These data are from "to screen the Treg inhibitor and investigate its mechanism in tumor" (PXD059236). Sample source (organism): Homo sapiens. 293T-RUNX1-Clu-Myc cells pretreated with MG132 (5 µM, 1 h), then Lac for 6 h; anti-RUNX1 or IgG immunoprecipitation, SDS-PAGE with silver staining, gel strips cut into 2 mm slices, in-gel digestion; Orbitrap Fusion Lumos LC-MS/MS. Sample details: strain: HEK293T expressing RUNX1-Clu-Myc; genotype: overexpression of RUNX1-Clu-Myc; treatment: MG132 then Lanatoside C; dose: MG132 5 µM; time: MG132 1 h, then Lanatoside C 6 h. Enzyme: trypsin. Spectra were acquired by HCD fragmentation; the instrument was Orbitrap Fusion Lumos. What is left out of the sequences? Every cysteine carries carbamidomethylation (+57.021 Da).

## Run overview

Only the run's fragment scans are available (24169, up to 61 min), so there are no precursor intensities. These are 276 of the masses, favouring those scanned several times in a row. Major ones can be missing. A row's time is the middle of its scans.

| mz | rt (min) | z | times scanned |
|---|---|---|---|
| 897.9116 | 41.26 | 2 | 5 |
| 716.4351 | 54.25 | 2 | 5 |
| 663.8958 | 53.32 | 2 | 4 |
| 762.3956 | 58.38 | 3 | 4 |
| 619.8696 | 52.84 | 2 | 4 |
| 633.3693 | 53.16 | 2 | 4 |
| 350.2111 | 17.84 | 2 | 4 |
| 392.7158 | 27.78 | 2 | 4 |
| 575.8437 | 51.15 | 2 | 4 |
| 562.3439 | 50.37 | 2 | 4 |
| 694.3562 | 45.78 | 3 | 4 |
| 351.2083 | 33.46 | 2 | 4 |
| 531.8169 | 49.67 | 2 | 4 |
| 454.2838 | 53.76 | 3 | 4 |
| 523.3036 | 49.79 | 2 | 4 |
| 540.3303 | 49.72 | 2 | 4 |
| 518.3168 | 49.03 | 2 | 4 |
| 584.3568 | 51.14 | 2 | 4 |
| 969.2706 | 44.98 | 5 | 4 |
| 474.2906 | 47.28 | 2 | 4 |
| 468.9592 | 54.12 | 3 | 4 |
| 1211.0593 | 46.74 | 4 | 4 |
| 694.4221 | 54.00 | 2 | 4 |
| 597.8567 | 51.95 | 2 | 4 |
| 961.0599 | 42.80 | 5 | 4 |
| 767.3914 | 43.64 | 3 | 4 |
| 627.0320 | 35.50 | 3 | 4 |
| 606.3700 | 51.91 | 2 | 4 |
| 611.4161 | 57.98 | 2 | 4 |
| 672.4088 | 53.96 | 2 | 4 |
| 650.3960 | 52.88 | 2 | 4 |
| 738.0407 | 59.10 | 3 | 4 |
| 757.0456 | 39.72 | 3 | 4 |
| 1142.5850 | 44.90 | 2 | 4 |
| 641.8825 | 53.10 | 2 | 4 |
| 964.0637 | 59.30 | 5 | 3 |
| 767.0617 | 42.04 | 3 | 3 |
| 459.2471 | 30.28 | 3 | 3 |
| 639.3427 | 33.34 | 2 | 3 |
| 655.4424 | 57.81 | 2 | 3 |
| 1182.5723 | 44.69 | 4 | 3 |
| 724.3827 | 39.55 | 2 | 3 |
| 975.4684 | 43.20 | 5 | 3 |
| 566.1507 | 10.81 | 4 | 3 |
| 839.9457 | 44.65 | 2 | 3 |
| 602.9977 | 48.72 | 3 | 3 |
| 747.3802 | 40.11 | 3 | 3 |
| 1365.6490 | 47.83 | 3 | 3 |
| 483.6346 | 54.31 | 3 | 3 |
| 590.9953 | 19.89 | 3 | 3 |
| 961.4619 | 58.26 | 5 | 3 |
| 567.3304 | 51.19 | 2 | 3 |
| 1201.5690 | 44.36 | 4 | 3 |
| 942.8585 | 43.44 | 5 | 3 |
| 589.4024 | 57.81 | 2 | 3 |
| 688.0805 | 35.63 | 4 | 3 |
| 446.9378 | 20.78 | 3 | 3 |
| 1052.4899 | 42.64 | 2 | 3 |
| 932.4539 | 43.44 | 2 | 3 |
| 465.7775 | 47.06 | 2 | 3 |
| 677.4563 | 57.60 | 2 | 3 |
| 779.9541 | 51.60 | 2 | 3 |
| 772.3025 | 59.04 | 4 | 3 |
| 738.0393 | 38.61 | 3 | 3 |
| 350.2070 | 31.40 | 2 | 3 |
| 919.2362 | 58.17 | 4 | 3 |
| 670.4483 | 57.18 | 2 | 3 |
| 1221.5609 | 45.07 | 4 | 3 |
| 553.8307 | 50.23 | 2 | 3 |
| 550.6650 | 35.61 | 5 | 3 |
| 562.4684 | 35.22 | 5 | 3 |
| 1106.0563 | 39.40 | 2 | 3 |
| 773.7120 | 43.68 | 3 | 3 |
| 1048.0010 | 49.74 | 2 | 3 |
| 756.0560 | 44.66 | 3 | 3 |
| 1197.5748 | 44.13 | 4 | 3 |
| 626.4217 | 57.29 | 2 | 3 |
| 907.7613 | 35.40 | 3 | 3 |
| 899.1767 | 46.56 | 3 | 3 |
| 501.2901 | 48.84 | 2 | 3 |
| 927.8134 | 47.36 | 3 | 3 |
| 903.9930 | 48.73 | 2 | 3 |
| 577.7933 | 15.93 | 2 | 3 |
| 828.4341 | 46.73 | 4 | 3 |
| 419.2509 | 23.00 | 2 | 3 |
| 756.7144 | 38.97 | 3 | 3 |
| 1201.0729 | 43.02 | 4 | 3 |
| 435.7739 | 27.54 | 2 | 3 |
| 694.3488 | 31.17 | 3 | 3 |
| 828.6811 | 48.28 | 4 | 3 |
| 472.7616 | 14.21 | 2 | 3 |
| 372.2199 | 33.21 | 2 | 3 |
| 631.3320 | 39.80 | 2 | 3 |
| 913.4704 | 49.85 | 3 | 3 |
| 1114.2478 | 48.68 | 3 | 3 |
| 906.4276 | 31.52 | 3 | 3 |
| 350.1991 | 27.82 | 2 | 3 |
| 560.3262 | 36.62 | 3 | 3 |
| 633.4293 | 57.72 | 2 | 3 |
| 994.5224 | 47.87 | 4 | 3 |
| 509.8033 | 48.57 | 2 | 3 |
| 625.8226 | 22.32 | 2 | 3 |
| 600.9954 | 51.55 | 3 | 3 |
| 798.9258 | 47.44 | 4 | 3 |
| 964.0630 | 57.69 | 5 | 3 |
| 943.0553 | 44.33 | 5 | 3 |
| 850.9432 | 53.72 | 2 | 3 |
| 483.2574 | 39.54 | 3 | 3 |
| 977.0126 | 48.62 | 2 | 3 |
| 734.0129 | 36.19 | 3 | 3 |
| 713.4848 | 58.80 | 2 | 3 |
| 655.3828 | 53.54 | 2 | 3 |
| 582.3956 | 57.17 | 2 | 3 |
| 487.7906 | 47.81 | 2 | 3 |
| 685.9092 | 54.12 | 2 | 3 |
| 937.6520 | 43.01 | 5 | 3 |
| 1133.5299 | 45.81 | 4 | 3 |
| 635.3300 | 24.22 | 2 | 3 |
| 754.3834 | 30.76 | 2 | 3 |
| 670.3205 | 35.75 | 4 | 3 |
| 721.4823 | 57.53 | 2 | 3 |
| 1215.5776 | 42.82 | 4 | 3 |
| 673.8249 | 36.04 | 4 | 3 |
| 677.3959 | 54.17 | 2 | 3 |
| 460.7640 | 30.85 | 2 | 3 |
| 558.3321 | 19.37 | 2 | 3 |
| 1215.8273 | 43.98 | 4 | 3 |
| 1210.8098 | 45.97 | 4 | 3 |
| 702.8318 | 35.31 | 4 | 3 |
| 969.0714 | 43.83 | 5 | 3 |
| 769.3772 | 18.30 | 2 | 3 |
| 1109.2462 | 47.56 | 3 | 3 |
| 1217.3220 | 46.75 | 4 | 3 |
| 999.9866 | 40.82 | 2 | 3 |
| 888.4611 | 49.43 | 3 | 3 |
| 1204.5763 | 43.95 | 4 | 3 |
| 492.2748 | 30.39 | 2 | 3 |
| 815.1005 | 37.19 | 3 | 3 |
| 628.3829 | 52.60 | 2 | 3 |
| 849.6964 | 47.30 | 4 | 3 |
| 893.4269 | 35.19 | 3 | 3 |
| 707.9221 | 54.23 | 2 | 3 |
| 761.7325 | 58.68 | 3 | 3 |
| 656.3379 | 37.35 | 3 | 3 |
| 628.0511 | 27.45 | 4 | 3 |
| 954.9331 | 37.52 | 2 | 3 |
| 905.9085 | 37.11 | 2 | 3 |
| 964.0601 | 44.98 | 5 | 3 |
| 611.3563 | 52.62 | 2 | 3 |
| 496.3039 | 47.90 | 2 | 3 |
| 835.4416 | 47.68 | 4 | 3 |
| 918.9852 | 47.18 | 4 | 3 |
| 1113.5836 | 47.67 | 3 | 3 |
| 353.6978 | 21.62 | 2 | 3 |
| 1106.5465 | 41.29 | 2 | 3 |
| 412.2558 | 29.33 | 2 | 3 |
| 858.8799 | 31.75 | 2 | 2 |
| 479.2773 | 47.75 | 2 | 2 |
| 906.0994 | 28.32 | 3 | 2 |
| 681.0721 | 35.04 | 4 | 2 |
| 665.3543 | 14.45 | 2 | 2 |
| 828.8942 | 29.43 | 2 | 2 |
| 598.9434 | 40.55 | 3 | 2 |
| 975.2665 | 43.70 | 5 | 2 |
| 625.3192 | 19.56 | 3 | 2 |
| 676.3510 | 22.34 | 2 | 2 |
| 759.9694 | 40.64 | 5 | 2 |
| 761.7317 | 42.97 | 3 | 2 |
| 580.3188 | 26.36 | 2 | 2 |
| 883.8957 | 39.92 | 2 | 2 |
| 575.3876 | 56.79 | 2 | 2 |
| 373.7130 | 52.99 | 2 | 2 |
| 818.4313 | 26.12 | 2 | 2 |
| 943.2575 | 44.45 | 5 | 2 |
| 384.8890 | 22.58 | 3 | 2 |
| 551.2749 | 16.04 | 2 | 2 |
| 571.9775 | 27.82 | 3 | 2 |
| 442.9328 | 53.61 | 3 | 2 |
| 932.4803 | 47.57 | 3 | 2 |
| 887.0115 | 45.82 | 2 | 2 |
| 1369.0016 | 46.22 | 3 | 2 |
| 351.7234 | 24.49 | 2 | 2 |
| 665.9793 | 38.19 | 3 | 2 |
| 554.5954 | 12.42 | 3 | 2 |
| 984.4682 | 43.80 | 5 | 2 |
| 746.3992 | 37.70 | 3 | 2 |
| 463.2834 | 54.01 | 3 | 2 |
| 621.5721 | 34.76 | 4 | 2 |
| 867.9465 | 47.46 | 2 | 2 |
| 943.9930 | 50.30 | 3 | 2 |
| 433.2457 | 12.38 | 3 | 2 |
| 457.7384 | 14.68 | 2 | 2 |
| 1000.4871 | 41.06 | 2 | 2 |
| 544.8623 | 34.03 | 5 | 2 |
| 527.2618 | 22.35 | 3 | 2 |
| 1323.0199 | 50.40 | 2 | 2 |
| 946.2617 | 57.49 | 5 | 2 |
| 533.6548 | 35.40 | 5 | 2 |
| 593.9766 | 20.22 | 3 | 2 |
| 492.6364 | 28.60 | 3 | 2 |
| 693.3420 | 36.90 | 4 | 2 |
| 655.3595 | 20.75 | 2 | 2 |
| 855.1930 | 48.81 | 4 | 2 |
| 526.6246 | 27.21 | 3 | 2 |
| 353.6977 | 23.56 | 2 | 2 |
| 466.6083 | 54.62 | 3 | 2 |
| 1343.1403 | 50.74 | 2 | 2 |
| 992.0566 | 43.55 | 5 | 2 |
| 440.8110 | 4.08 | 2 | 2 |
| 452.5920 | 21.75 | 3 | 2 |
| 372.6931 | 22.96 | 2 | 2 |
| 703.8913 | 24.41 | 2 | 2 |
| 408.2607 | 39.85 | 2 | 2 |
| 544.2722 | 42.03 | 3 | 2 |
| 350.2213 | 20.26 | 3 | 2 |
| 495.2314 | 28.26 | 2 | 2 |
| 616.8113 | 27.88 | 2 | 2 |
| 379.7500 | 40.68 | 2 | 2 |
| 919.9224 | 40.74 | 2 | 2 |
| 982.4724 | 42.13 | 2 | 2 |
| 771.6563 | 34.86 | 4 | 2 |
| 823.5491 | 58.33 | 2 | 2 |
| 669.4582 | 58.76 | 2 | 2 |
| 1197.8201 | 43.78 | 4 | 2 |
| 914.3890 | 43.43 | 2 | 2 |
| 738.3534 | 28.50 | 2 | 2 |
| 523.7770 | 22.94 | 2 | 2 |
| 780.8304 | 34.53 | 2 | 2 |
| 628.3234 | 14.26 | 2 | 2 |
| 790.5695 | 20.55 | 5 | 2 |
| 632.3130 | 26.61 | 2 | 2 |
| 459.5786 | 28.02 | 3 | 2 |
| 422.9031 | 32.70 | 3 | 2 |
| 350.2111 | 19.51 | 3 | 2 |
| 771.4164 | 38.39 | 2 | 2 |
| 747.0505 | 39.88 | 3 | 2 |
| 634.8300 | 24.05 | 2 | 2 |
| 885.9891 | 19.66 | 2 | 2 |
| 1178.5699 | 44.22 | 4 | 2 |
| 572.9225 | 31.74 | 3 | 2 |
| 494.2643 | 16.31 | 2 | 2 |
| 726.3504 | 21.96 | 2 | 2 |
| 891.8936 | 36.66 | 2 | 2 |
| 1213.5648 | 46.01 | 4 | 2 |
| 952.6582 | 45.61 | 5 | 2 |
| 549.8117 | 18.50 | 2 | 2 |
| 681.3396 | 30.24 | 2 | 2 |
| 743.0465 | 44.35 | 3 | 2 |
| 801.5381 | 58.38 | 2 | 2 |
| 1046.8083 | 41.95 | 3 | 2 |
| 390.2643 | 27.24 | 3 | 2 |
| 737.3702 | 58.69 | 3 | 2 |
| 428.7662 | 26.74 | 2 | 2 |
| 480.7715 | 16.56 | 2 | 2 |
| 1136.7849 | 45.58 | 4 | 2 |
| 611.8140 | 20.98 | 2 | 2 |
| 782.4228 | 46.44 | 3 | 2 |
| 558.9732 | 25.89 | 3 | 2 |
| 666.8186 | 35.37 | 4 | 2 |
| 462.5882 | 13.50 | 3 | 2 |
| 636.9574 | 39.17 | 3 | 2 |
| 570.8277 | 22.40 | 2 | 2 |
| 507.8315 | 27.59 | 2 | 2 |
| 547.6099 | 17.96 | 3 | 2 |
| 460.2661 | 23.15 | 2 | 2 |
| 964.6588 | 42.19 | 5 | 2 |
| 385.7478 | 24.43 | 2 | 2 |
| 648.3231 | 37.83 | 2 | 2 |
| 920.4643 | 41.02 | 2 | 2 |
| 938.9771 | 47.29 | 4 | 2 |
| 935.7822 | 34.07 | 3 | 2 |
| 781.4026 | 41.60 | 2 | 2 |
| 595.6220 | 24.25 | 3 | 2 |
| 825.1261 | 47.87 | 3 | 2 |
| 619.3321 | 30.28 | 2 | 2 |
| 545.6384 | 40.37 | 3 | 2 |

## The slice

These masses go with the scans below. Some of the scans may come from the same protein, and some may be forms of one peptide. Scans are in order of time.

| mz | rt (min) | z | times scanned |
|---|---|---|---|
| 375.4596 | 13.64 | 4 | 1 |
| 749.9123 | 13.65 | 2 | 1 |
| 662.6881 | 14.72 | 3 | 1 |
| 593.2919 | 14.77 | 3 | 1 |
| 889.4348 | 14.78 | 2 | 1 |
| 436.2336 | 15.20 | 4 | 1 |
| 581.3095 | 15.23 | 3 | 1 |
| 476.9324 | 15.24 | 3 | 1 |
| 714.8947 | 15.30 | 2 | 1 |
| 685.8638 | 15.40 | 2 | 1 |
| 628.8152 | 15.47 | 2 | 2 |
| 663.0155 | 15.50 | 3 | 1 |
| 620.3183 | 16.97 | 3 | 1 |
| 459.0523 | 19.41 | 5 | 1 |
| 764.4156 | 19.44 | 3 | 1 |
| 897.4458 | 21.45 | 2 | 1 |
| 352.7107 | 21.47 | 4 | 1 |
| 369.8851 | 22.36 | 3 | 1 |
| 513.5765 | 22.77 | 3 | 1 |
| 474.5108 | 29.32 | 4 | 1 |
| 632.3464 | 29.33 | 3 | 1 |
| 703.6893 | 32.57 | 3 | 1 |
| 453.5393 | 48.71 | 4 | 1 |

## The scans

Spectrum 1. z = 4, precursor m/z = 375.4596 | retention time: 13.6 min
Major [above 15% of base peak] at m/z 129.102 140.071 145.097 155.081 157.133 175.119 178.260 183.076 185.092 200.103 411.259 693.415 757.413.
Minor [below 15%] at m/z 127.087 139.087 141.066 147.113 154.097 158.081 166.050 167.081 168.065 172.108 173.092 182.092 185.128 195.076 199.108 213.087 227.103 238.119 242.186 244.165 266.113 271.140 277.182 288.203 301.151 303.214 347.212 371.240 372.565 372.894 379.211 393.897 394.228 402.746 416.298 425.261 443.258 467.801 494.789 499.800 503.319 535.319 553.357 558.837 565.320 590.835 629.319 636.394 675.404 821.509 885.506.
Candidate sequences:
- ETAQAIKGM[+15.9949]HIRK | 99%
Labelled peaks: y1-H2O at 129.10; y1 at 147.11; b2-H2O at 213.09; y4^2 at 277.18; y2 at 303.21; y6-CH4SO^2 at 347.21; y6^2 at 379.21; y7-CH4SO^2 at 411.26; y3 at 416.30; y7^2 at 443.26; y8-CH4SO^2 at 467.80; y8^2 at 499.80; y9-CH4SO^2 at 503.32; y9^2 at 535.32; y4 at 553.36; y10-NH3^2 at 590.84; y5-CH4SO at 636.39; y6-CH4SO at 693.42; y6 at 757.41; y7-CH4SO at 821.51; y7 at 885.51

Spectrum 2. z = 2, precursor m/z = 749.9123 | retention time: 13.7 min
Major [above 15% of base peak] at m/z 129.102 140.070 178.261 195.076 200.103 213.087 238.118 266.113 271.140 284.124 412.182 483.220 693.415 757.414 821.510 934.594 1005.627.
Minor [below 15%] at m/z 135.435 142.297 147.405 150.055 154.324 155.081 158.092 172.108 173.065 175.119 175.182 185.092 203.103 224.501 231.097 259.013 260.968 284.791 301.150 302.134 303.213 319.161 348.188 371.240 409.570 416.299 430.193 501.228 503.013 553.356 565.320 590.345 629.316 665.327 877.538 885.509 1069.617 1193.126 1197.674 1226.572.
Same neutral mass as scan 1, in a different charge state and at about the same time. Shared peaks include scan 1's y2, y3, y4, y6 and y7.
Candidate sequences:
- ETAQAIKGM[+15.9949]HIRK | 99%
Labelled peaks: y1-H2O at 129.10; a2 at 203.10; b2-H2O at 213.09; b2 at 231.10; AQA internal at 271.14; b3-H2O at 284.12; TAQ internal at 301.15; b3 at 302.13; y2 at 303.21; b4-H2O at 412.18; y3 at 416.30; b4 at 430.19; b5-H2O at 483.22; b5 at 501.23; y4 at 553.36; y6-CH4SO at 693.42; y6 at 757.41; y7-CH4SO at 821.51; y7 at 885.51; y8-CH4SO at 934.59; y9-CH4SO at 1005.63; y9 at 1069.62; y10 at 1197.67

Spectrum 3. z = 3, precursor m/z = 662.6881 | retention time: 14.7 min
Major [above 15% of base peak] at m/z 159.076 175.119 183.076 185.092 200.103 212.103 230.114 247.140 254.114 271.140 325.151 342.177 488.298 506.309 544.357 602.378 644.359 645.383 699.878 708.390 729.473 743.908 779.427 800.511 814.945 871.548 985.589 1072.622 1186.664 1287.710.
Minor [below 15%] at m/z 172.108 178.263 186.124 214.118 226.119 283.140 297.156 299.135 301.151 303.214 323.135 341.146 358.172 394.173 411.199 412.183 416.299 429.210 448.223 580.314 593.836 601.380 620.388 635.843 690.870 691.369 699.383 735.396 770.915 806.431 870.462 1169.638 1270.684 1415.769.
Candidate sequences:
- SAAQAAAQTNSNAAGKQLRK | 99%
Labelled peaks: b2 at 159.08; AQ-CO internal at 172.11; GK internal at 186.12; AQ internal at 200.10; b3-H2O at 212.10; AAA internal at 214.12; b3 at 230.11; AAQ internal at 271.14; AQT-H2O internal at 283.14; AQT internal at 301.15; y2 at 303.21; b4-NH3 at 341.15; AAQA internal at 342.18; b4 at 358.17; b5-H2O at 411.20; b5-NH3 at 412.18; y3 at 416.30; b5 at 429.21; y4 at 544.36; y11^2 at 593.84; y12-NH3^2 at 635.84; y12^2 at 644.36; y13-H2O^2 at 699.38; y13-NH3^2 at 699.88; y13^2 at 708.39; y6 at 729.47; y14-NH3^2 at 735.40; y14^2 at 743.91; y15-NH3^2 at 770.92; y15^2 at 779.43; y7 at 800.51; y16-NH3^2 at 806.43; y16^2 at 814.95; y17-NH3^2 at 870.46; y8 at 871.55; y9 at 985.59; y10 at 1072.62; y11-NH3 at 1169.64; y11 at 1186.66; y12-NH3 at 1270.68; y12 at 1287.71; y13 at 1415.77

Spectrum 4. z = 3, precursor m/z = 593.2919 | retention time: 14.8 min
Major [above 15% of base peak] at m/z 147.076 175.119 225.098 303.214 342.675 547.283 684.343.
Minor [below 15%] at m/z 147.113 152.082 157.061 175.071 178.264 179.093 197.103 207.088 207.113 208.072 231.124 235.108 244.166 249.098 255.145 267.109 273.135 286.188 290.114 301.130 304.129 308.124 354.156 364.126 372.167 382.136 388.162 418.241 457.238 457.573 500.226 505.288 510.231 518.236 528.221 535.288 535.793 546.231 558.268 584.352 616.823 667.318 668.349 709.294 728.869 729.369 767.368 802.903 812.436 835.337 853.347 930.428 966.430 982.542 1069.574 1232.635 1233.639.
Candidate sequences:
- SSFSHYSGLKHEDKR | 99%
Labelled peaks: a2 at 147.08; b2-H2O at 157.06; b2 at 175.07; y1 at 175.12; SH-CO internal at 197.10; SH-H2O internal at 207.09; SF-CO internal at 207.11; SH internal at 225.10; SF internal at 235.11; HE-H2O internal at 249.10; HE internal at 267.11; HY-CO internal at 273.14; y2-NH3 at 286.19; YSG-H2O internal at 290.11; HY internal at 301.13; y2 at 303.21; b3-H2O at 304.13; YSG internal at 308.12; y5^2 at 342.68; FSH-H2O internal at 354.16; HED-H2O internal at 364.13; FSH internal at 372.17; HED internal at 382.14; SHY internal at 388.16; y3 at 418.24; KHED internal at 510.23; a5 at 518.24; b5-H2O at 528.22; y9^2 at 535.29; y9^2 iso1 at 535.79; b5 at 546.23; y4 at 547.28; y10^2 at 616.82; y5-NH3 at 667.32; y5 at 684.34; b6 at 709.29; y12^2 at 728.87; y12^2 iso1 at 729.37; y6 at 812.44; b8-H2O at 835.34; b8 at 853.35; b9 at 966.43; y8 at 982.54; y9 at 1069.57; y10 at 1232.64; y10 iso1 at 1233.64

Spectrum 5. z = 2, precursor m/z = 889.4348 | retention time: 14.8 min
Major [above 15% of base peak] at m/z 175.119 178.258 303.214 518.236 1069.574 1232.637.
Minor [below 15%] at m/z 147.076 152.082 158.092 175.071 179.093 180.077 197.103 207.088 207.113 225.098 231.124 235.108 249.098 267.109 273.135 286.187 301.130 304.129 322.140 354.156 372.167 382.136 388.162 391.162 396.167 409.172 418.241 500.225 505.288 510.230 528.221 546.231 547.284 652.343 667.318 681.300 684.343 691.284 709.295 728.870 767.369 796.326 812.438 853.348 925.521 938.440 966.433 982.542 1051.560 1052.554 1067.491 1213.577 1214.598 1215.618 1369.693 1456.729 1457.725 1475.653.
The same neutral mass as scan 4, at another charge and at about the same time. Recurring here: that scan's y3, y4, y5, y6, y8, y9, y10 and y12^2.
Candidate sequences:
- SSFSHYSGLKHEDKR | 99%
Labelled peaks: a2 at 147.08; y1-NH3 at 158.09; b2 at 175.07; y1 at 175.12; SH-CO internal at 197.10; SH-H2O internal at 207.09; SF-CO internal at 207.11; SH internal at 225.10; SF internal at 235.11; HE-H2O internal at 249.10; HE internal at 267.11; HY-CO internal at 273.14; y2-NH3 at 286.19; HY internal at 301.13; y2 at 303.21; b3-H2O at 304.13; b3 at 322.14; FSH-H2O internal at 354.16; FSH internal at 372.17; HED internal at 382.14; SHY internal at 388.16; b4-H2O at 391.16; b4 at 409.17; y3 at 418.24; KHED internal at 510.23; a5 at 518.24; b5-H2O at 528.22; b5 at 546.23; y4 at 547.28; y5-NH3 at 667.32; a6 at 681.30; y5 at 684.34; b6-H2O at 691.28; b6 at 709.30; y12^2 at 728.87; b7 at 796.33; y6 at 812.44; b8 at 853.35; y7 at 925.52; a9 at 938.44; b9 at 966.43; y8 at 982.54; y9-H2O at 1051.56; y9-NH3 at 1052.55; y9 at 1069.57; b11-H2O at 1213.58; y10-NH3 at 1215.62; y10 at 1232.64; y11 at 1369.69; y12 at 1456.73; y12 iso1 at 1457.73; b13 at 1475.65

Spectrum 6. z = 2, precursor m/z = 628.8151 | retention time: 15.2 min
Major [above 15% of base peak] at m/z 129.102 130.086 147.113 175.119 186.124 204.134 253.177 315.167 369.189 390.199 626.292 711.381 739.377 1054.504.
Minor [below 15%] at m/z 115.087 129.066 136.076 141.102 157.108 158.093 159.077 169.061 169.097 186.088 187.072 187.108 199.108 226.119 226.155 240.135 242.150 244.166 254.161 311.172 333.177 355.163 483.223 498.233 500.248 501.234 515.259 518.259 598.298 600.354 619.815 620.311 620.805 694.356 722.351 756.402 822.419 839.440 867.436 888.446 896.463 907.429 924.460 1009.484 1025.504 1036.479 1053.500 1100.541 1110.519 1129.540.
Candidate sequences:
- RPDQ[+0.9840]QLQGEGK | 95%
Labelled peaks: y1-H2O at 129.10; y1-NH3 at 130.09; y1 at 147.11; QG-CO internal at 158.09; GE-CO internal at 159.08; GE-H2O internal at 169.06; QG internal at 186.09; y2-H2O at 186.12; GE internal at 187.07; y2-NH3 at 187.11; y2 at 204.13; QL internal at 242.15; b2 at 254.16; y3-H2O at 315.17; y3 at 333.18; b3 at 369.19; y4 at 390.20; b4 at 498.23; y5-H2O at 500.25; y5-NH3 at 501.23; y5 at 518.26; a5 at 598.30; p-H2O^2 at 619.82; b5 at 626.29; a6 at 711.38; b6-NH3 at 722.35; b6 at 739.38; a7 at 839.44; b7 at 867.44; y8 at 888.45; a8 at 896.46; b8-NH3 at 907.43; b8 at 924.46; a9 at 1025.50; b9-NH3 at 1036.48; b9 at 1053.50; b9 iso1 at 1054.50; b10 at 1110.52

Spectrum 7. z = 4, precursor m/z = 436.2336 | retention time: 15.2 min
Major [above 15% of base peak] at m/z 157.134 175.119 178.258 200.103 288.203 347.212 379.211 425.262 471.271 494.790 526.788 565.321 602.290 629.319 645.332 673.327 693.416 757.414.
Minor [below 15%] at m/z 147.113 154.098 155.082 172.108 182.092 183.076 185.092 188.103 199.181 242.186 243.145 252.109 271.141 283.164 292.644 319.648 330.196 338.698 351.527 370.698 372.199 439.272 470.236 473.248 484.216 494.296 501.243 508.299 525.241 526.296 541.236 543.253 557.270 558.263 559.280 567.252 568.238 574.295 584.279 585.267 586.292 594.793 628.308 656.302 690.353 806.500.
Candidate sequences:
- NTRETAQAIKGM[+15.9949]HIR | 99%
Labelled peaks: y1 at 175.12; a2 at 188.10; AQA internal at 271.14; y2 at 288.20; b5-H2O^2 at 292.64; y6-CH4SO^2 at 347.21; y6-NH3^2 at 370.70; b3 at 372.20; y6^2 at 379.21; y3 at 425.26; y8-CH4SO^2 at 439.27; y8^2 at 471.27; a4 at 473.25; b4-NH3 at 484.22; b4 at 501.24; y4-CH4SO at 508.30; y9-NH3^2 at 526.79; y5-CH4SO at 565.32; a5 at 574.30; b5-H2O at 584.28; b5-NH3 at 585.27; b5 at 602.29; y5 at 629.32; a6 at 645.33; b6-NH3 at 656.30; b6 at 673.33; y6-CH4SO at 693.42; y6 at 757.41; y7-CH4SO at 806.50

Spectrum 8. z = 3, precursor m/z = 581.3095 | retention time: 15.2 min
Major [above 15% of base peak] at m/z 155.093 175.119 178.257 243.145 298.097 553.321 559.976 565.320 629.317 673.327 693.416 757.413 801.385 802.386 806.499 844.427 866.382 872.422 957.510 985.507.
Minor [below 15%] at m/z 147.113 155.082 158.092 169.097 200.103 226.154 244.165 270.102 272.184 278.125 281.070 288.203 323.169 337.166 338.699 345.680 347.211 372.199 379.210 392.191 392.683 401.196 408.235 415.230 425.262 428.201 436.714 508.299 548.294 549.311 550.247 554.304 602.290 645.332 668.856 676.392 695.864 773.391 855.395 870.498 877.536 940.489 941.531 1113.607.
Same neutral mass as scan 7, at another charge and at about the same time. Recurring here: scan 7's b5, b6, y1, y2, y3, y5, y6 and y6^2.
Candidate sequences:
- NTRETAQAIKGM[+15.9949]HIR | 99%
Labelled peaks: y1-NH3 at 158.09; y1 at 175.12; y2 at 288.20; b6^2 at 337.17; y6-CH4SO^2 at 347.21; b3 at 372.20; y6^2 at 379.21; b7-H2O^2 at 392.19; b7-NH3^2 at 392.68; b7^2 at 401.20; y3-NH3 at 408.24; y3 at 425.26; b8-NH3^2 at 428.20; b8^2 at 436.71; y4-CH4SO at 508.30; b10-H2O^2 at 548.29; p-CH4SO^3 at 559.98; y5-CH4SO at 565.32; b5 at 602.29; y5 at 629.32; a6 at 645.33; b6 at 673.33; y6-CH4SO at 693.42; y6 at 757.41; a7 at 773.39; b7 at 801.39; y7-CH4SO at 806.50; a8 at 844.43; b8-NH3 at 855.40; y7 at 870.50; b8 at 872.42; y8-CH4SO at 877.54; y8 at 941.53; a9 at 957.51; b9 at 985.51; b10 at 1113.61

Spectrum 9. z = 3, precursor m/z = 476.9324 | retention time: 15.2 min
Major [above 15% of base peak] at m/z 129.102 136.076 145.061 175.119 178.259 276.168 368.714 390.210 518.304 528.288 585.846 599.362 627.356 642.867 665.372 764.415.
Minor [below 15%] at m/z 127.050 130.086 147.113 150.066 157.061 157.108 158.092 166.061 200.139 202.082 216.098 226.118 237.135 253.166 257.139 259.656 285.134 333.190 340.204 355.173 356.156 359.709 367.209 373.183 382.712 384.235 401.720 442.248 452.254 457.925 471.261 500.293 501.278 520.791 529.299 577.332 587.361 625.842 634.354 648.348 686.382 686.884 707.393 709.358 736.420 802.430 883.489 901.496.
Candidate sequences:
- GSNLRVHFKNTR | 99%
Labelled peaks: b2-H2O at 127.05; b2 at 145.06; y1-H2O at 157.11; y1-NH3 at 158.09; y1 at 175.12; SN internal at 202.08; NT internal at 216.10; VH internal at 237.14; HF-CO internal at 257.14; y4^2 at 259.66; y2 at 276.17; HF internal at 285.13; y5^2 at 333.19; y3-NH3 at 373.18; b7^2 at 382.71; NLR internal at 384.24; y3 at 390.21; y6^2 at 401.72; y7-H2O^2 at 442.25; y11^3 at 457.93; p-NH3^3 at 471.26; y4-H2O at 500.29; y4-NH3 at 501.28; y4 at 518.30; y8-NH3^2 at 520.79; b5 at 528.29; y8^2 at 529.30; y9-NH3^2 at 577.33; y9^2 at 585.85; a6 at 599.36; b6 at 627.36; y10-NH3^2 at 634.35; y10^2 at 642.87; y5-NH3 at 648.35; y5 at 665.37; y11^2 at 686.38; y11^2 iso1 at 686.88; a7 at 736.42; b7 at 764.42; y6 at 802.43; y7-H2O at 883.49; y7 at 901.50

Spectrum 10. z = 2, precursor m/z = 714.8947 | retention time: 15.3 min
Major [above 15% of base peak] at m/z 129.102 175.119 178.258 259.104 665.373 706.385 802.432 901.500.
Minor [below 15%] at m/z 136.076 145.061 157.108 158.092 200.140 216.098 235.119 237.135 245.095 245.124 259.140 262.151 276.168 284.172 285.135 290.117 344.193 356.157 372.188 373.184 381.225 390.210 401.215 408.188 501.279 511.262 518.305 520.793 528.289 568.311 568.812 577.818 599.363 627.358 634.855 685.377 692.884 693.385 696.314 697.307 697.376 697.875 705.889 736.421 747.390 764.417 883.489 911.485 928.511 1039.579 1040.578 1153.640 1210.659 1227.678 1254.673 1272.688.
Same neutral mass as scan 9, in a different charge state and at about the same time. Shared peaks include that scan's b7, y1, y2, y3, y4, y5, y6 and y7.
Candidate sequences:
- GSNLRVHFKNTR | 99%
Labelled peaks: b2 at 145.06; y1-H2O at 157.11; y1-NH3 at 158.09; y1 at 175.12; NT internal at 216.10; VH internal at 237.14; b3 at 259.10; y2-NH3 at 259.14; y2 at 276.17; HF internal at 285.14; a4 at 344.19; b4 at 372.19; y3-NH3 at 373.18; y3 at 390.21; y4-NH3 at 501.28; b5-NH3 at 511.26; y4 at 518.31; y8-NH3^2 at 520.79; b5 at 528.29; b10-H2O^2 at 568.31; b10-H2O^2 iso1 at 568.81; a6 at 599.36; b6 at 627.36; y5 at 665.37; p-H2O^2 at 705.89; p-NH3^2 at 706.39; a7 at 736.42; b7-NH3 at 747.39; b7 at 764.42; y6 at 802.43; y7-H2O at 883.49; y7 at 901.50; b8 at 911.49; b9 at 1039.58; y8-NH3 at 1040.58; b11 at 1254.67

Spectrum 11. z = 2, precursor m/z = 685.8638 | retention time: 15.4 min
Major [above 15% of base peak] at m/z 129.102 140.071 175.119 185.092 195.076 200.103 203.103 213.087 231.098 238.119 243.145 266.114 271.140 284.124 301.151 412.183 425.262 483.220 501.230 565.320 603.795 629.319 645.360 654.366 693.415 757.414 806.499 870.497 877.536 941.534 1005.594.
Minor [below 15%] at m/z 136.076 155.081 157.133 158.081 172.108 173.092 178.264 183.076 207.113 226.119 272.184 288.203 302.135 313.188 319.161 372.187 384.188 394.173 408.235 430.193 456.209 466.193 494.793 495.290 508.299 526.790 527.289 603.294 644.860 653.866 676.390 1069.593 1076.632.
Relative to scan 1, this peptide measures about 128.10 Da lighter. Moved by the same mass: that scan's y2 to 175.12 (y1 here), y3 to 288.20 (y2 here), y4 to 425.26 (y3 here), y6 to 629.32 (y5 here), y7 to 757.41 (y6 here).
Candidate sequences:
- ETAQAIKGM[+15.9949]HIR | 99%
Labelled peaks: y1 at 175.12; a2 at 203.10; b2-H2O at 213.09; b2 at 231.10; AQA internal at 271.14; b3-H2O at 284.12; y2 at 288.20; TAQ internal at 301.15; b3 at 302.14; QAI internal at 313.19; TAQA internal at 372.19; y3-NH3 at 408.24; b4-H2O at 412.18; y3 at 425.26; b4 at 430.19; b5-H2O at 483.22; b5 at 501.23; y4-CH4SO at 508.30; y9-NH3^2 at 526.79; y9-NH3^2 iso1 at 527.29; y5-CH4SO at 565.32; y5 at 629.32; p-CH4SO^2 at 653.87; y6-CH4SO at 693.42; y6 at 757.41; y7-CH4SO at 806.50; y7 at 870.50; y8-CH4SO at 877.54; y8 at 941.53; y9-CH4SO at 1005.59; y9 at 1069.59; y10-CH4SO at 1076.63

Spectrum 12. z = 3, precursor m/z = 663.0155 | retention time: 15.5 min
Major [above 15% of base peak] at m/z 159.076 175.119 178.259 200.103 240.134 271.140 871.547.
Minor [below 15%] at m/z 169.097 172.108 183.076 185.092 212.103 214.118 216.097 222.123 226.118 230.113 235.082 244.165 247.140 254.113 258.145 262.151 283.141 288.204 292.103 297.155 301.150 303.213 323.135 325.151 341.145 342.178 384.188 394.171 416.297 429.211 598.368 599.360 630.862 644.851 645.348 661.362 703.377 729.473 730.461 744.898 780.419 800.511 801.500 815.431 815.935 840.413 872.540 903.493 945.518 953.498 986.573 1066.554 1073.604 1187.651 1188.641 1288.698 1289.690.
Compared with scan 3, this peptide measures about 0.98 Da heavier. Recurring here: scan 3's b2, b3, b5, y2, y3, y6, y7 and y8. Shifted by that mass, divided by the ion's charge: that scan's y9 to 986.57, y10 to 1073.60, y11 to 1187.65, y12 to 1288.70, y12^2 to 644.85.
Candidate sequences:
- SAAQAAAQTNSN[+0.9840]AAGKQLRK | 95%
Labelled peaks: b2 at 159.08; AAG internal at 200.10; b3-H2O at 212.10; AAA internal at 214.12; b3 at 230.11; AAQ internal at 271.14; AQT-H2O internal at 283.14; AQT internal at 301.15; y2 at 303.21; b4-NH3 at 341.15; AAQA internal at 342.18; y3 at 416.30; b5 at 429.21; y12^2 at 644.85; y6 at 729.47; y7 at 800.51; y16^2 at 815.43; y16^2 iso1 at 815.94; y8 at 871.55; y9 at 986.57; y10 at 1073.60; y11 at 1187.65; y12 at 1288.70

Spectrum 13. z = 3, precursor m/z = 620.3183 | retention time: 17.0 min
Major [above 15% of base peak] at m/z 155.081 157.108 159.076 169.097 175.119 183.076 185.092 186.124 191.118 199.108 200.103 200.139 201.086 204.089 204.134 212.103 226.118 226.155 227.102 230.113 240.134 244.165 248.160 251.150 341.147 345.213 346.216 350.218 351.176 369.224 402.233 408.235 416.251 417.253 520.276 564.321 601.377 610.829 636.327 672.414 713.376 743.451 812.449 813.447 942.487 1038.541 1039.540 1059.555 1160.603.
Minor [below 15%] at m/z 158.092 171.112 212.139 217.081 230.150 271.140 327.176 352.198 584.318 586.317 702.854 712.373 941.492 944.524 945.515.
Relative to scan 12, the neutral mass is about 128.09 Da lighter. The peaks in common include that scan's b2 and b3. Moved by the same mass: scan 12's y2 to 175.12 (y1 here), y6 to 601.38 (y5 here), y7 to 672.41 (y6 here), y8 to 743.45 (y7 here), y11 to 1059.56 (y10 here).
Candidate sequences:
- SAAQAAAQTN[+0.9840]SNAAGKQLR | 65%
- SAAQAAAQTNSN[+0.9840]AAGKQLR | 30%
Same sequence; the site is what is uncertain.
Labelled peaks, taking the likeliest candidate: y1-H2O at 157.11; y1-NH3 at 158.09; b2 at 159.08; y1 at 175.12; AAG internal at 200.10; b3-H2O at 212.10; b3 at 230.11; AAQ internal at 271.14; b4-NH3 at 341.15; y5 at 601.38; y6 at 672.41; y7 at 743.45; y9 at 944.52; y10 at 1059.56; y11 at 1160.60

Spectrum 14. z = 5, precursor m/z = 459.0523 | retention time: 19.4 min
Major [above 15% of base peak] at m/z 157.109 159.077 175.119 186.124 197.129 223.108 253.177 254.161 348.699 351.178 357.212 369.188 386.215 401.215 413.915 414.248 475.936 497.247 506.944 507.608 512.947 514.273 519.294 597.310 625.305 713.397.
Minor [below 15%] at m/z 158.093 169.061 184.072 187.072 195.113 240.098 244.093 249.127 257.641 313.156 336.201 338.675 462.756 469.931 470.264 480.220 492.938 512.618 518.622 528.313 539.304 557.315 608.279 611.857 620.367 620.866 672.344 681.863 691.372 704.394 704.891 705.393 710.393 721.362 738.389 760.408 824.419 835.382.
Candidate sequences:
- RPDQQLQGEGKIIDRRPER | 99%
Labelled peaks: y1-H2O at 157.11; y1-NH3 at 158.09; GE-CO internal at 159.08; GE-H2O internal at 169.06; y1 at 175.12; GK internal at 186.12; GE internal at 187.07; DQ internal at 244.09; b4^2 at 249.13; b2 at 254.16; b5^2 at 313.16; y5-NH3^2 at 348.70; b3-H2O at 351.18; y5^2 at 357.21; b3 at 369.19; y3 at 401.22; y10^3 at 413.92; y10^3 iso1 at 414.25; y7-NH3^2 at 462.76; y12^3 at 475.94; b4-NH3 at 480.22; b4 at 497.25; y13^3 at 518.62; y8-NH3^2 at 519.29; y4-H2O at 539.30; y4 at 557.32; a5 at 597.31; b5-NH3 at 608.28; y10-NH3^2 at 611.86; y10^2 at 620.37; y10^2 iso1 at 620.87; b5 at 625.31; y12-H2O^2 at 704.39; y12-NH3^2 at 704.89; y12-NH3^2 iso1 at 705.39; a6 at 710.39; y12^2 at 713.40; b6-NH3 at 721.36; b6 at 738.39

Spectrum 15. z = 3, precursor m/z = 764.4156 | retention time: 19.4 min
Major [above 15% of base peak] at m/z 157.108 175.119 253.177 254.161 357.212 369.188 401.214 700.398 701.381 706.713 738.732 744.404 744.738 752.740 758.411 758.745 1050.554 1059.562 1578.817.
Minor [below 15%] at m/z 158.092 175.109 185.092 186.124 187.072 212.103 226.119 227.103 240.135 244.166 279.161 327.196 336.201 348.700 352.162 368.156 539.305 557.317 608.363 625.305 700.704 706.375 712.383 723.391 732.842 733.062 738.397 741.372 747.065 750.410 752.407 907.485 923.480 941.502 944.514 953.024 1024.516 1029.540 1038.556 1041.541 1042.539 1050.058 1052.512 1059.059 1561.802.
Same neutral mass as scan 14, at another charge and at about the same time. Recurring here: that scan's b2, b3, b5, b6, y1, y3, y4 and y5^2.
Candidate sequences:
- RPDQQLQGEGKIIDRRPER | 99%
Labelled peaks: y1-H2O at 157.11; y1-NH3 at 158.09; y1 at 175.12; GK internal at 186.12; GE internal at 187.07; PE internal at 227.10; b2 at 254.16; y4^2 at 279.16; y5-NH3^2 at 348.70; b3-NH3 at 352.16; y5^2 at 357.21; b3 at 369.19; y3 at 401.21; y4-H2O at 539.31; y4 at 557.32; b5 at 625.31; y18^3 at 712.38; b13-H2O^2 at 723.39; b6 at 738.40; p-H2O^3 at 758.41; p-NH3^3 at 758.75; y16-H2O^2 at 953.02; a9 at 1024.52; b18-H2O^2 at 1050.06; b18-NH3^2 at 1050.55; b9 at 1052.51; b18^2 at 1059.06; y18-NH3^2 at 1059.56; b14-NH3 at 1561.80; b14 at 1578.82

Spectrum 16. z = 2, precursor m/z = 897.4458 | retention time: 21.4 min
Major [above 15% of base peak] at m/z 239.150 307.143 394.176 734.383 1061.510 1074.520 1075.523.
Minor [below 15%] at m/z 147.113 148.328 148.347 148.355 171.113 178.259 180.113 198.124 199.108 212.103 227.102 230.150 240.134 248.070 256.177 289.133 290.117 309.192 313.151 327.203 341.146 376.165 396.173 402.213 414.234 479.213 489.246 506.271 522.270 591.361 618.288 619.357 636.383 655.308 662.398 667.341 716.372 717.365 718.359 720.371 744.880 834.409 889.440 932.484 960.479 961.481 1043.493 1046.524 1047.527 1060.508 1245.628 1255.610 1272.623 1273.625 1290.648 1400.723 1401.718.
Candidate sequences:
- VRYSLDPENPTKSCK | 99%
Labelled peaks: y1 at 147.11; PT-CO internal at 171.11; PT internal at 199.11; NP internal at 212.10; PE internal at 227.10; TK internal at 230.15; b2-NH3 at 239.15; SC internal at 248.07; b2 at 256.18; y2-H2O at 289.13; y2-NH3 at 290.12; y2 at 307.14; PTK-H2O internal at 309.19; NPT internal at 313.15; PTK internal at 327.20; PEN internal at 341.15; y3-H2O at 376.17; y3 at 394.18; b3-NH3 at 402.21; PTKS internal at 414.23; YSLD internal at 479.21; b4-NH3 at 489.25; b4 at 506.27; y4 at 522.27; a5 at 591.36; b5 at 619.36; PENPTK internal at 667.34; b6-H2O at 716.37; y6 at 720.37; b6 at 734.38; y7 at 834.41; a8 at 932.48; b8 at 960.48; b8 iso1 at 961.48; a9 at 1046.52; y9 at 1060.51; b9 at 1074.52; b11 at 1272.62; b12 at 1400.72

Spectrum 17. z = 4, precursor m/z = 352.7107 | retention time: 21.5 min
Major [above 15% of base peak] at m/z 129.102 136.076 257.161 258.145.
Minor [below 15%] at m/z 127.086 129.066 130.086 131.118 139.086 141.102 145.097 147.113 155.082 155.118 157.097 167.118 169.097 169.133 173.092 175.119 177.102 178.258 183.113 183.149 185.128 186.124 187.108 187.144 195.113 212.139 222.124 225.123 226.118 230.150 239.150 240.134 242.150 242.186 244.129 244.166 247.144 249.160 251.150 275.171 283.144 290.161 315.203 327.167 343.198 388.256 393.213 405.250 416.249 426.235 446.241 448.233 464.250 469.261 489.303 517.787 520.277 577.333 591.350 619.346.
Candidate sequences:
- ATKYLKDVTLQK | 99%
Labelled peaks: y1-H2O at 129.10; y1-NH3 at 130.09; Imm-Y at 136.08; a2 at 145.10; y1 at 147.11; b2-H2O at 155.08; b2 at 173.09; y2-H2O at 257.16; y2-NH3 at 258.15; y2 at 275.17; y6-H2O^2 at 343.20; y3 at 388.26; TKY internal at 393.21; KYL internal at 405.25; y7^2 at 416.25; b4-H2O at 446.24; b4 at 464.25; y4 at 489.30; YLKD internal at 520.28; b5 at 577.33

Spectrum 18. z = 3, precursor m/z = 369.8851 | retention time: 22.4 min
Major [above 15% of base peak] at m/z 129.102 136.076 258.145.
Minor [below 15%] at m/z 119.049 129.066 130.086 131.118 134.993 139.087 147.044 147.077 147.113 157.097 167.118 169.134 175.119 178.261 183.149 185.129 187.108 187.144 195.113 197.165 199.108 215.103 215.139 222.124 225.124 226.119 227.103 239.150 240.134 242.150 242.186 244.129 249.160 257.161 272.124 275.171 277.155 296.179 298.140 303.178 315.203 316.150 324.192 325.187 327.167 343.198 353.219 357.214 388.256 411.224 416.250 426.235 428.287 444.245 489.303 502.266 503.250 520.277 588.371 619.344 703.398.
Compared with scan 17, the neutral mass is about 300.18 Da lighter. Shared peaks include that scan's y1, y2, y3, y4 and y7^2. Moved by the same mass: scan 17's b5 to 277.16 (b2 here).
Candidate sequences:
- YLKDVTLQK | 99%
Labelled peaks: y1-H2O at 129.10; y1-NH3 at 130.09; Imm-Y at 136.08; y1 at 147.11; DV-CO internal at 187.11; TL-CO internal at 187.14; DV internal at 215.10; TL internal at 215.14; LQ internal at 242.15; LK internal at 242.19; KD internal at 244.13; a2 at 249.16; y2-H2O at 257.16; y2-NH3 at 258.15; y2 at 275.17; b2 at 277.16; DVT-H2O internal at 298.14; DVT internal at 316.15; y6-H2O^2 at 343.20; LKD internal at 357.21; y3 at 388.26; y7^2 at 416.25; KDVT internal at 444.25; y4 at 489.30; b4-H2O at 502.27; b4-NH3 at 503.25; b4 at 520.28; y5 at 588.37; b5 at 619.34; y6 at 703.40

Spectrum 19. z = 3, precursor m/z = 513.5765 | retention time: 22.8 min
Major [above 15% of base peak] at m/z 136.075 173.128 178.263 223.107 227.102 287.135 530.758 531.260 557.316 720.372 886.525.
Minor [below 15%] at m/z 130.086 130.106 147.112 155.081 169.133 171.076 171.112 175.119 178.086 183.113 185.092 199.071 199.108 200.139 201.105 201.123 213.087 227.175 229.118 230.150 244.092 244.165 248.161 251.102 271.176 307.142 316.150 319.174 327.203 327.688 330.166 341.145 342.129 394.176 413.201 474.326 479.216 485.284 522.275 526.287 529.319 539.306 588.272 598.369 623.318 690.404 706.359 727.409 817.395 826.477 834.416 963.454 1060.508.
Relative to scan 16, this peptide measures about 255.17 Da lighter. The peaks in common include scan 16's y1, y2, y3, y4, y6, y7 and y9. Moved by the same mass: that scan's b4 to 251.10 (b2 here), b6 to 479.22 (b4 here).
Candidate sequences:
- YSLDPENPTKSCK | 99%
Labelled peaks: y1-NH3 at 130.09; Imm-Y at 136.08; y1 at 147.11; a2 at 223.11; b2 at 251.10; y2 at 307.14; SLD internal at 316.15; PTK internal at 327.20; PEN internal at 341.15; DPE internal at 342.13; y3 at 394.18; SLDP internal at 413.20; b4 at 479.22; y4 at 522.28; y9^2 at 530.76; y9^2 iso1 at 531.26; y10^2 at 588.27; y5 at 623.32; y6 at 720.37; y7-NH3 at 817.40; y7 at 834.42; y8 at 963.45; y9 at 1060.51

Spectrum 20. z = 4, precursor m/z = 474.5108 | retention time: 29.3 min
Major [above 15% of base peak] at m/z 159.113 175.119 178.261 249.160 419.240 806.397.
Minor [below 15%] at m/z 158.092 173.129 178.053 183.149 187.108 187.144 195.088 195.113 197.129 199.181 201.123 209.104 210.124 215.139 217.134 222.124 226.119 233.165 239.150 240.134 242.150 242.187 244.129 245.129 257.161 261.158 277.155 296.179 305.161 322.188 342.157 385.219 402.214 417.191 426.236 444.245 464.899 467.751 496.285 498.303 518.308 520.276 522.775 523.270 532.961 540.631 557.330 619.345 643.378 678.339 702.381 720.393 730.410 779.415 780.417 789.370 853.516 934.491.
Against scan 18, the neutral mass is about 787.38 Da heavier. Shared peaks include that scan's b2, b4 and b5. Moved by the same mass: that scan's y1 to 934.49 (y7 here).
Candidate sequences:
- YLKDVTLQKQCVPFR | 99%
Labelled peaks: y1-NH3 at 158.09; VT-CO internal at 173.13; y1 at 175.12; TL-CO internal at 187.14; VP internal at 197.13; VT internal at 201.12; y3^2 at 210.12; TL internal at 215.14; PF-CO internal at 217.13; LQ internal at 242.15; LK internal at 242.19; KD internal at 244.13; PF internal at 245.13; a2 at 249.16; QK internal at 257.16; b2 at 277.16; y2-NH3 at 305.16; y2 at 322.19; QKQ internal at 385.22; y3-NH3 at 402.21; KQC internal at 417.19; y3 at 419.24; y10^3 at 426.24; KDVT internal at 444.25; y7^2 at 467.75; LQKQ internal at 498.30; y4 at 518.31; b4 at 520.28; y8-NH3^2 at 523.27; b5 at 619.35; y5 at 678.34; b6-H2O at 702.38; b6 at 720.39; y6-NH3 at 789.37; y6 at 806.40; y7 at 934.49

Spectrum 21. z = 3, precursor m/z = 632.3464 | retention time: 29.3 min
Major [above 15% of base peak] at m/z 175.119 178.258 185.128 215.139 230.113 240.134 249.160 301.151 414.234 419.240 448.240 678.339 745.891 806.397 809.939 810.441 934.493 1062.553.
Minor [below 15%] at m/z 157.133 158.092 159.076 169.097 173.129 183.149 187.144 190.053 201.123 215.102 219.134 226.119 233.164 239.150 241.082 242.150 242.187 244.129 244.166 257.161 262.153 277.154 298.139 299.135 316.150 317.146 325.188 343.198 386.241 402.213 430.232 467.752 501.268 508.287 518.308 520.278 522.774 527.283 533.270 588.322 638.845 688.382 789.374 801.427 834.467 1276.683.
The same neutral mass as scan 20, in a different charge state and at about the same time. Shared peaks include that scan's b4, y1, y3, y4, y5, y6, y7 and y7^2.
Candidate sequences:
- YLKDVTLQKQCVPFR | 99%
Labelled peaks: y1-NH3 at 158.09; VT-CO internal at 173.13; y1 at 175.12; TL-CO internal at 187.14; VT internal at 201.12; DV internal at 215.10; TL internal at 215.14; LQ internal at 242.15; LK internal at 242.19; KD internal at 244.13; a2 at 249.16; QK internal at 257.16; b2 at 277.15; DVT-H2O internal at 298.14; DVT internal at 316.15; KDV internal at 343.20; y3-NH3 at 402.21; y3 at 419.24; y7^2 at 467.75; y4 at 518.31; b4 at 520.28; y9^2 at 588.32; y10^2 at 638.85; y5 at 678.34; y11^2 at 688.38; y12^2 at 745.89; y6-NH3 at 789.37; y13-NH3^2 at 801.43; y6 at 806.40; y13^2 at 809.94; y13^2 iso1 at 810.44; y7 at 934.49; y8 at 1062.55; y10 at 1276.68

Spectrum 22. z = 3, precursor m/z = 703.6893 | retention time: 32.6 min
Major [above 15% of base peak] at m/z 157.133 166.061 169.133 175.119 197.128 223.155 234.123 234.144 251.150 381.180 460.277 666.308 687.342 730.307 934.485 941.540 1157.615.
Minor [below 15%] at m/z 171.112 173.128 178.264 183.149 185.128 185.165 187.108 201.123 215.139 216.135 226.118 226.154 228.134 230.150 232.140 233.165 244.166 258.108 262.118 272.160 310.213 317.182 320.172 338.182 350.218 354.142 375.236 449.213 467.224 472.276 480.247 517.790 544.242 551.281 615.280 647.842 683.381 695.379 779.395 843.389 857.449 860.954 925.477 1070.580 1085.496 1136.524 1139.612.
Candidate sequences:
- PVLTKEQLDNQLDAYM[+15.9949]SK | 99%
Labelled peaks: a2 at 169.13; b2 at 197.13; y2-H2O at 216.14; y2 at 234.14; b3 at 310.21; y3-CH4SO at 317.18; y3 at 381.18; LTKE internal at 472.28; y4-CH4SO at 480.25; y4 at 544.24; y5-CH4SO at 551.28; y5 at 615.28; y6-CH4SO at 666.31; y6 at 730.31; y7-CH4SO at 779.40; y7 at 843.39; y9 at 1085.50; y10-CH4SO at 1136.52

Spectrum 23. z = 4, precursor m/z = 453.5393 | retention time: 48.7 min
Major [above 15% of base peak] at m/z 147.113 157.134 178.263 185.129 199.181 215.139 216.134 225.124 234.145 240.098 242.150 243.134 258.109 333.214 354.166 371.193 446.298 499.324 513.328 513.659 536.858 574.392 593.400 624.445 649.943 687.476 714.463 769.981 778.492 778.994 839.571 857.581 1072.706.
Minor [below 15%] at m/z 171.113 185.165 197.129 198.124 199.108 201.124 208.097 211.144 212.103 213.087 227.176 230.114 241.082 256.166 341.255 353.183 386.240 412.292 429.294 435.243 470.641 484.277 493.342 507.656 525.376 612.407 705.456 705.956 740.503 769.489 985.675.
Candidate sequences:
- AALQELLSKGLIKLVSK | 99%
Labelled peaks: y1 at 147.11; AL-CO internal at 157.13; GL internal at 171.11; AL internal at 185.13; LL-CO internal at 199.18; LS internal at 201.12; y4-NH3^2 at 215.14; y2-H2O at 216.13; EL-H2O internal at 225.12; LL internal at 227.18; QE-CO internal at 230.11; y2 at 234.15; QE-H2O internal at 240.10; LQ internal at 242.15; EL internal at 243.13; b3 at 256.17; QE internal at 258.11; y3 at 333.21; KLV internal at 341.26; LQE-H2O internal at 353.18; LQE internal at 371.19; LSKG internal at 386.24; KGLI internal at 412.29; y8^2 at 429.29; y4 at 446.30; LQEL internal at 484.28; y9^2 at 493.34; y10^2 at 536.86; y5 at 574.39; y11^2 at 593.40; y12^2 at 649.94; y6 at 687.48; y13-H2O^2 at 705.46; y13-NH3^2 at 705.96; y13^2 at 714.46; y14-H2O^2 at 769.49; y14-NH3^2 at 769.98; y14^2 at 778.49; y14^2 iso1 at 778.99; y8-H2O at 839.57; y8 at 857.58; y9 at 985.68; y10 at 1072.71

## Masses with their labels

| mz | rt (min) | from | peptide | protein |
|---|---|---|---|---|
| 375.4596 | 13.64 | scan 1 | ETAQAIKGM[+15.9949]HIRK | RPL17 |
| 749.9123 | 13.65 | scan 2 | ETAQAIKGM[+15.9949]HIRK | RPL17 |
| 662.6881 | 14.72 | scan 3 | SAAQAAAQTNSNAAGKQLRK | SERBP1 |
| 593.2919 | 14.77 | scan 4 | SSFSHYSGLKHEDKR | SERBP1 |
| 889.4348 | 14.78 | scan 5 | SSFSHYSGLKHEDKR | SERBP1 |
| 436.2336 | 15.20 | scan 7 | NTRETAQAIKGM[+15.9949]HIR | RPL17 |
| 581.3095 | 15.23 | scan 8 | NTRETAQAIKGM[+15.9949]HIR | RPL17 |
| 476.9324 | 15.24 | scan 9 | GSNLRVHFKNTR | RPL17 |
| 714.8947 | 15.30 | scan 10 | GSNLRVHFKNTR | RPL17 |
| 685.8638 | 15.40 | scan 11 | ETAQAIKGM[+15.9949]HIR | RPL17 |
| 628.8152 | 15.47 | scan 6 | RPDQ[+0.9840]QLQGEGK | SERBP1 |
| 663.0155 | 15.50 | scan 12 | SAAQAAAQTNSN[+0.9840]AAGKQLRK | SERBP1 |
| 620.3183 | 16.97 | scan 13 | SAAQAAAQTN[+0.9840]SNAAGKQLR (site uncertain) | SERBP1 |
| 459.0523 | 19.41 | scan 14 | RPDQQLQGEGKIIDRRPER | SERBP1 |
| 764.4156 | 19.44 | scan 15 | RPDQQLQGEGKIIDRRPER | SERBP1 |
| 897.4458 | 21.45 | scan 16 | VRYSLDPENPTKSCK | RPL17 |
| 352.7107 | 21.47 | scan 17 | ATKYLKDVTLQK | RPL17 |
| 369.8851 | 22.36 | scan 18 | YLKDVTLQK | RPL17 |
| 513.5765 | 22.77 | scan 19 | YSLDPENPTKSCK | RPL17 |
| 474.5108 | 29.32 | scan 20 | YLKDVTLQKQCVPFR | RPL17 |
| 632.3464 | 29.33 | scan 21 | YLKDVTLQKQCVPFR | RPL17 |
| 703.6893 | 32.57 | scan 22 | PVLTKEQLDNQLDAYM[+15.9949]SK | CHTOP |
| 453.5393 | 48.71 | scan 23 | AALQELLSKGLIKLVSK | RPS25 |

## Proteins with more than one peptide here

- Scans 1, 2, 7, 8, 9, 10, 11, 16, 17, 18, 19, 20 and 21: 9 peptides of Large ribosomal subunit protein uL22 (RPL17, P18621). These scans cover residues 2-16 and 19-61 of its 184 residues.
- Scans 3, 4, 5, 6, 12, 13, 14 and 15: 5 peptides of SERPINE1 mRNA-binding protein 1 (SERBP1, Q8NC51). These scans cover residues 53-72, 112-130 and 202-216 of its 408 residues.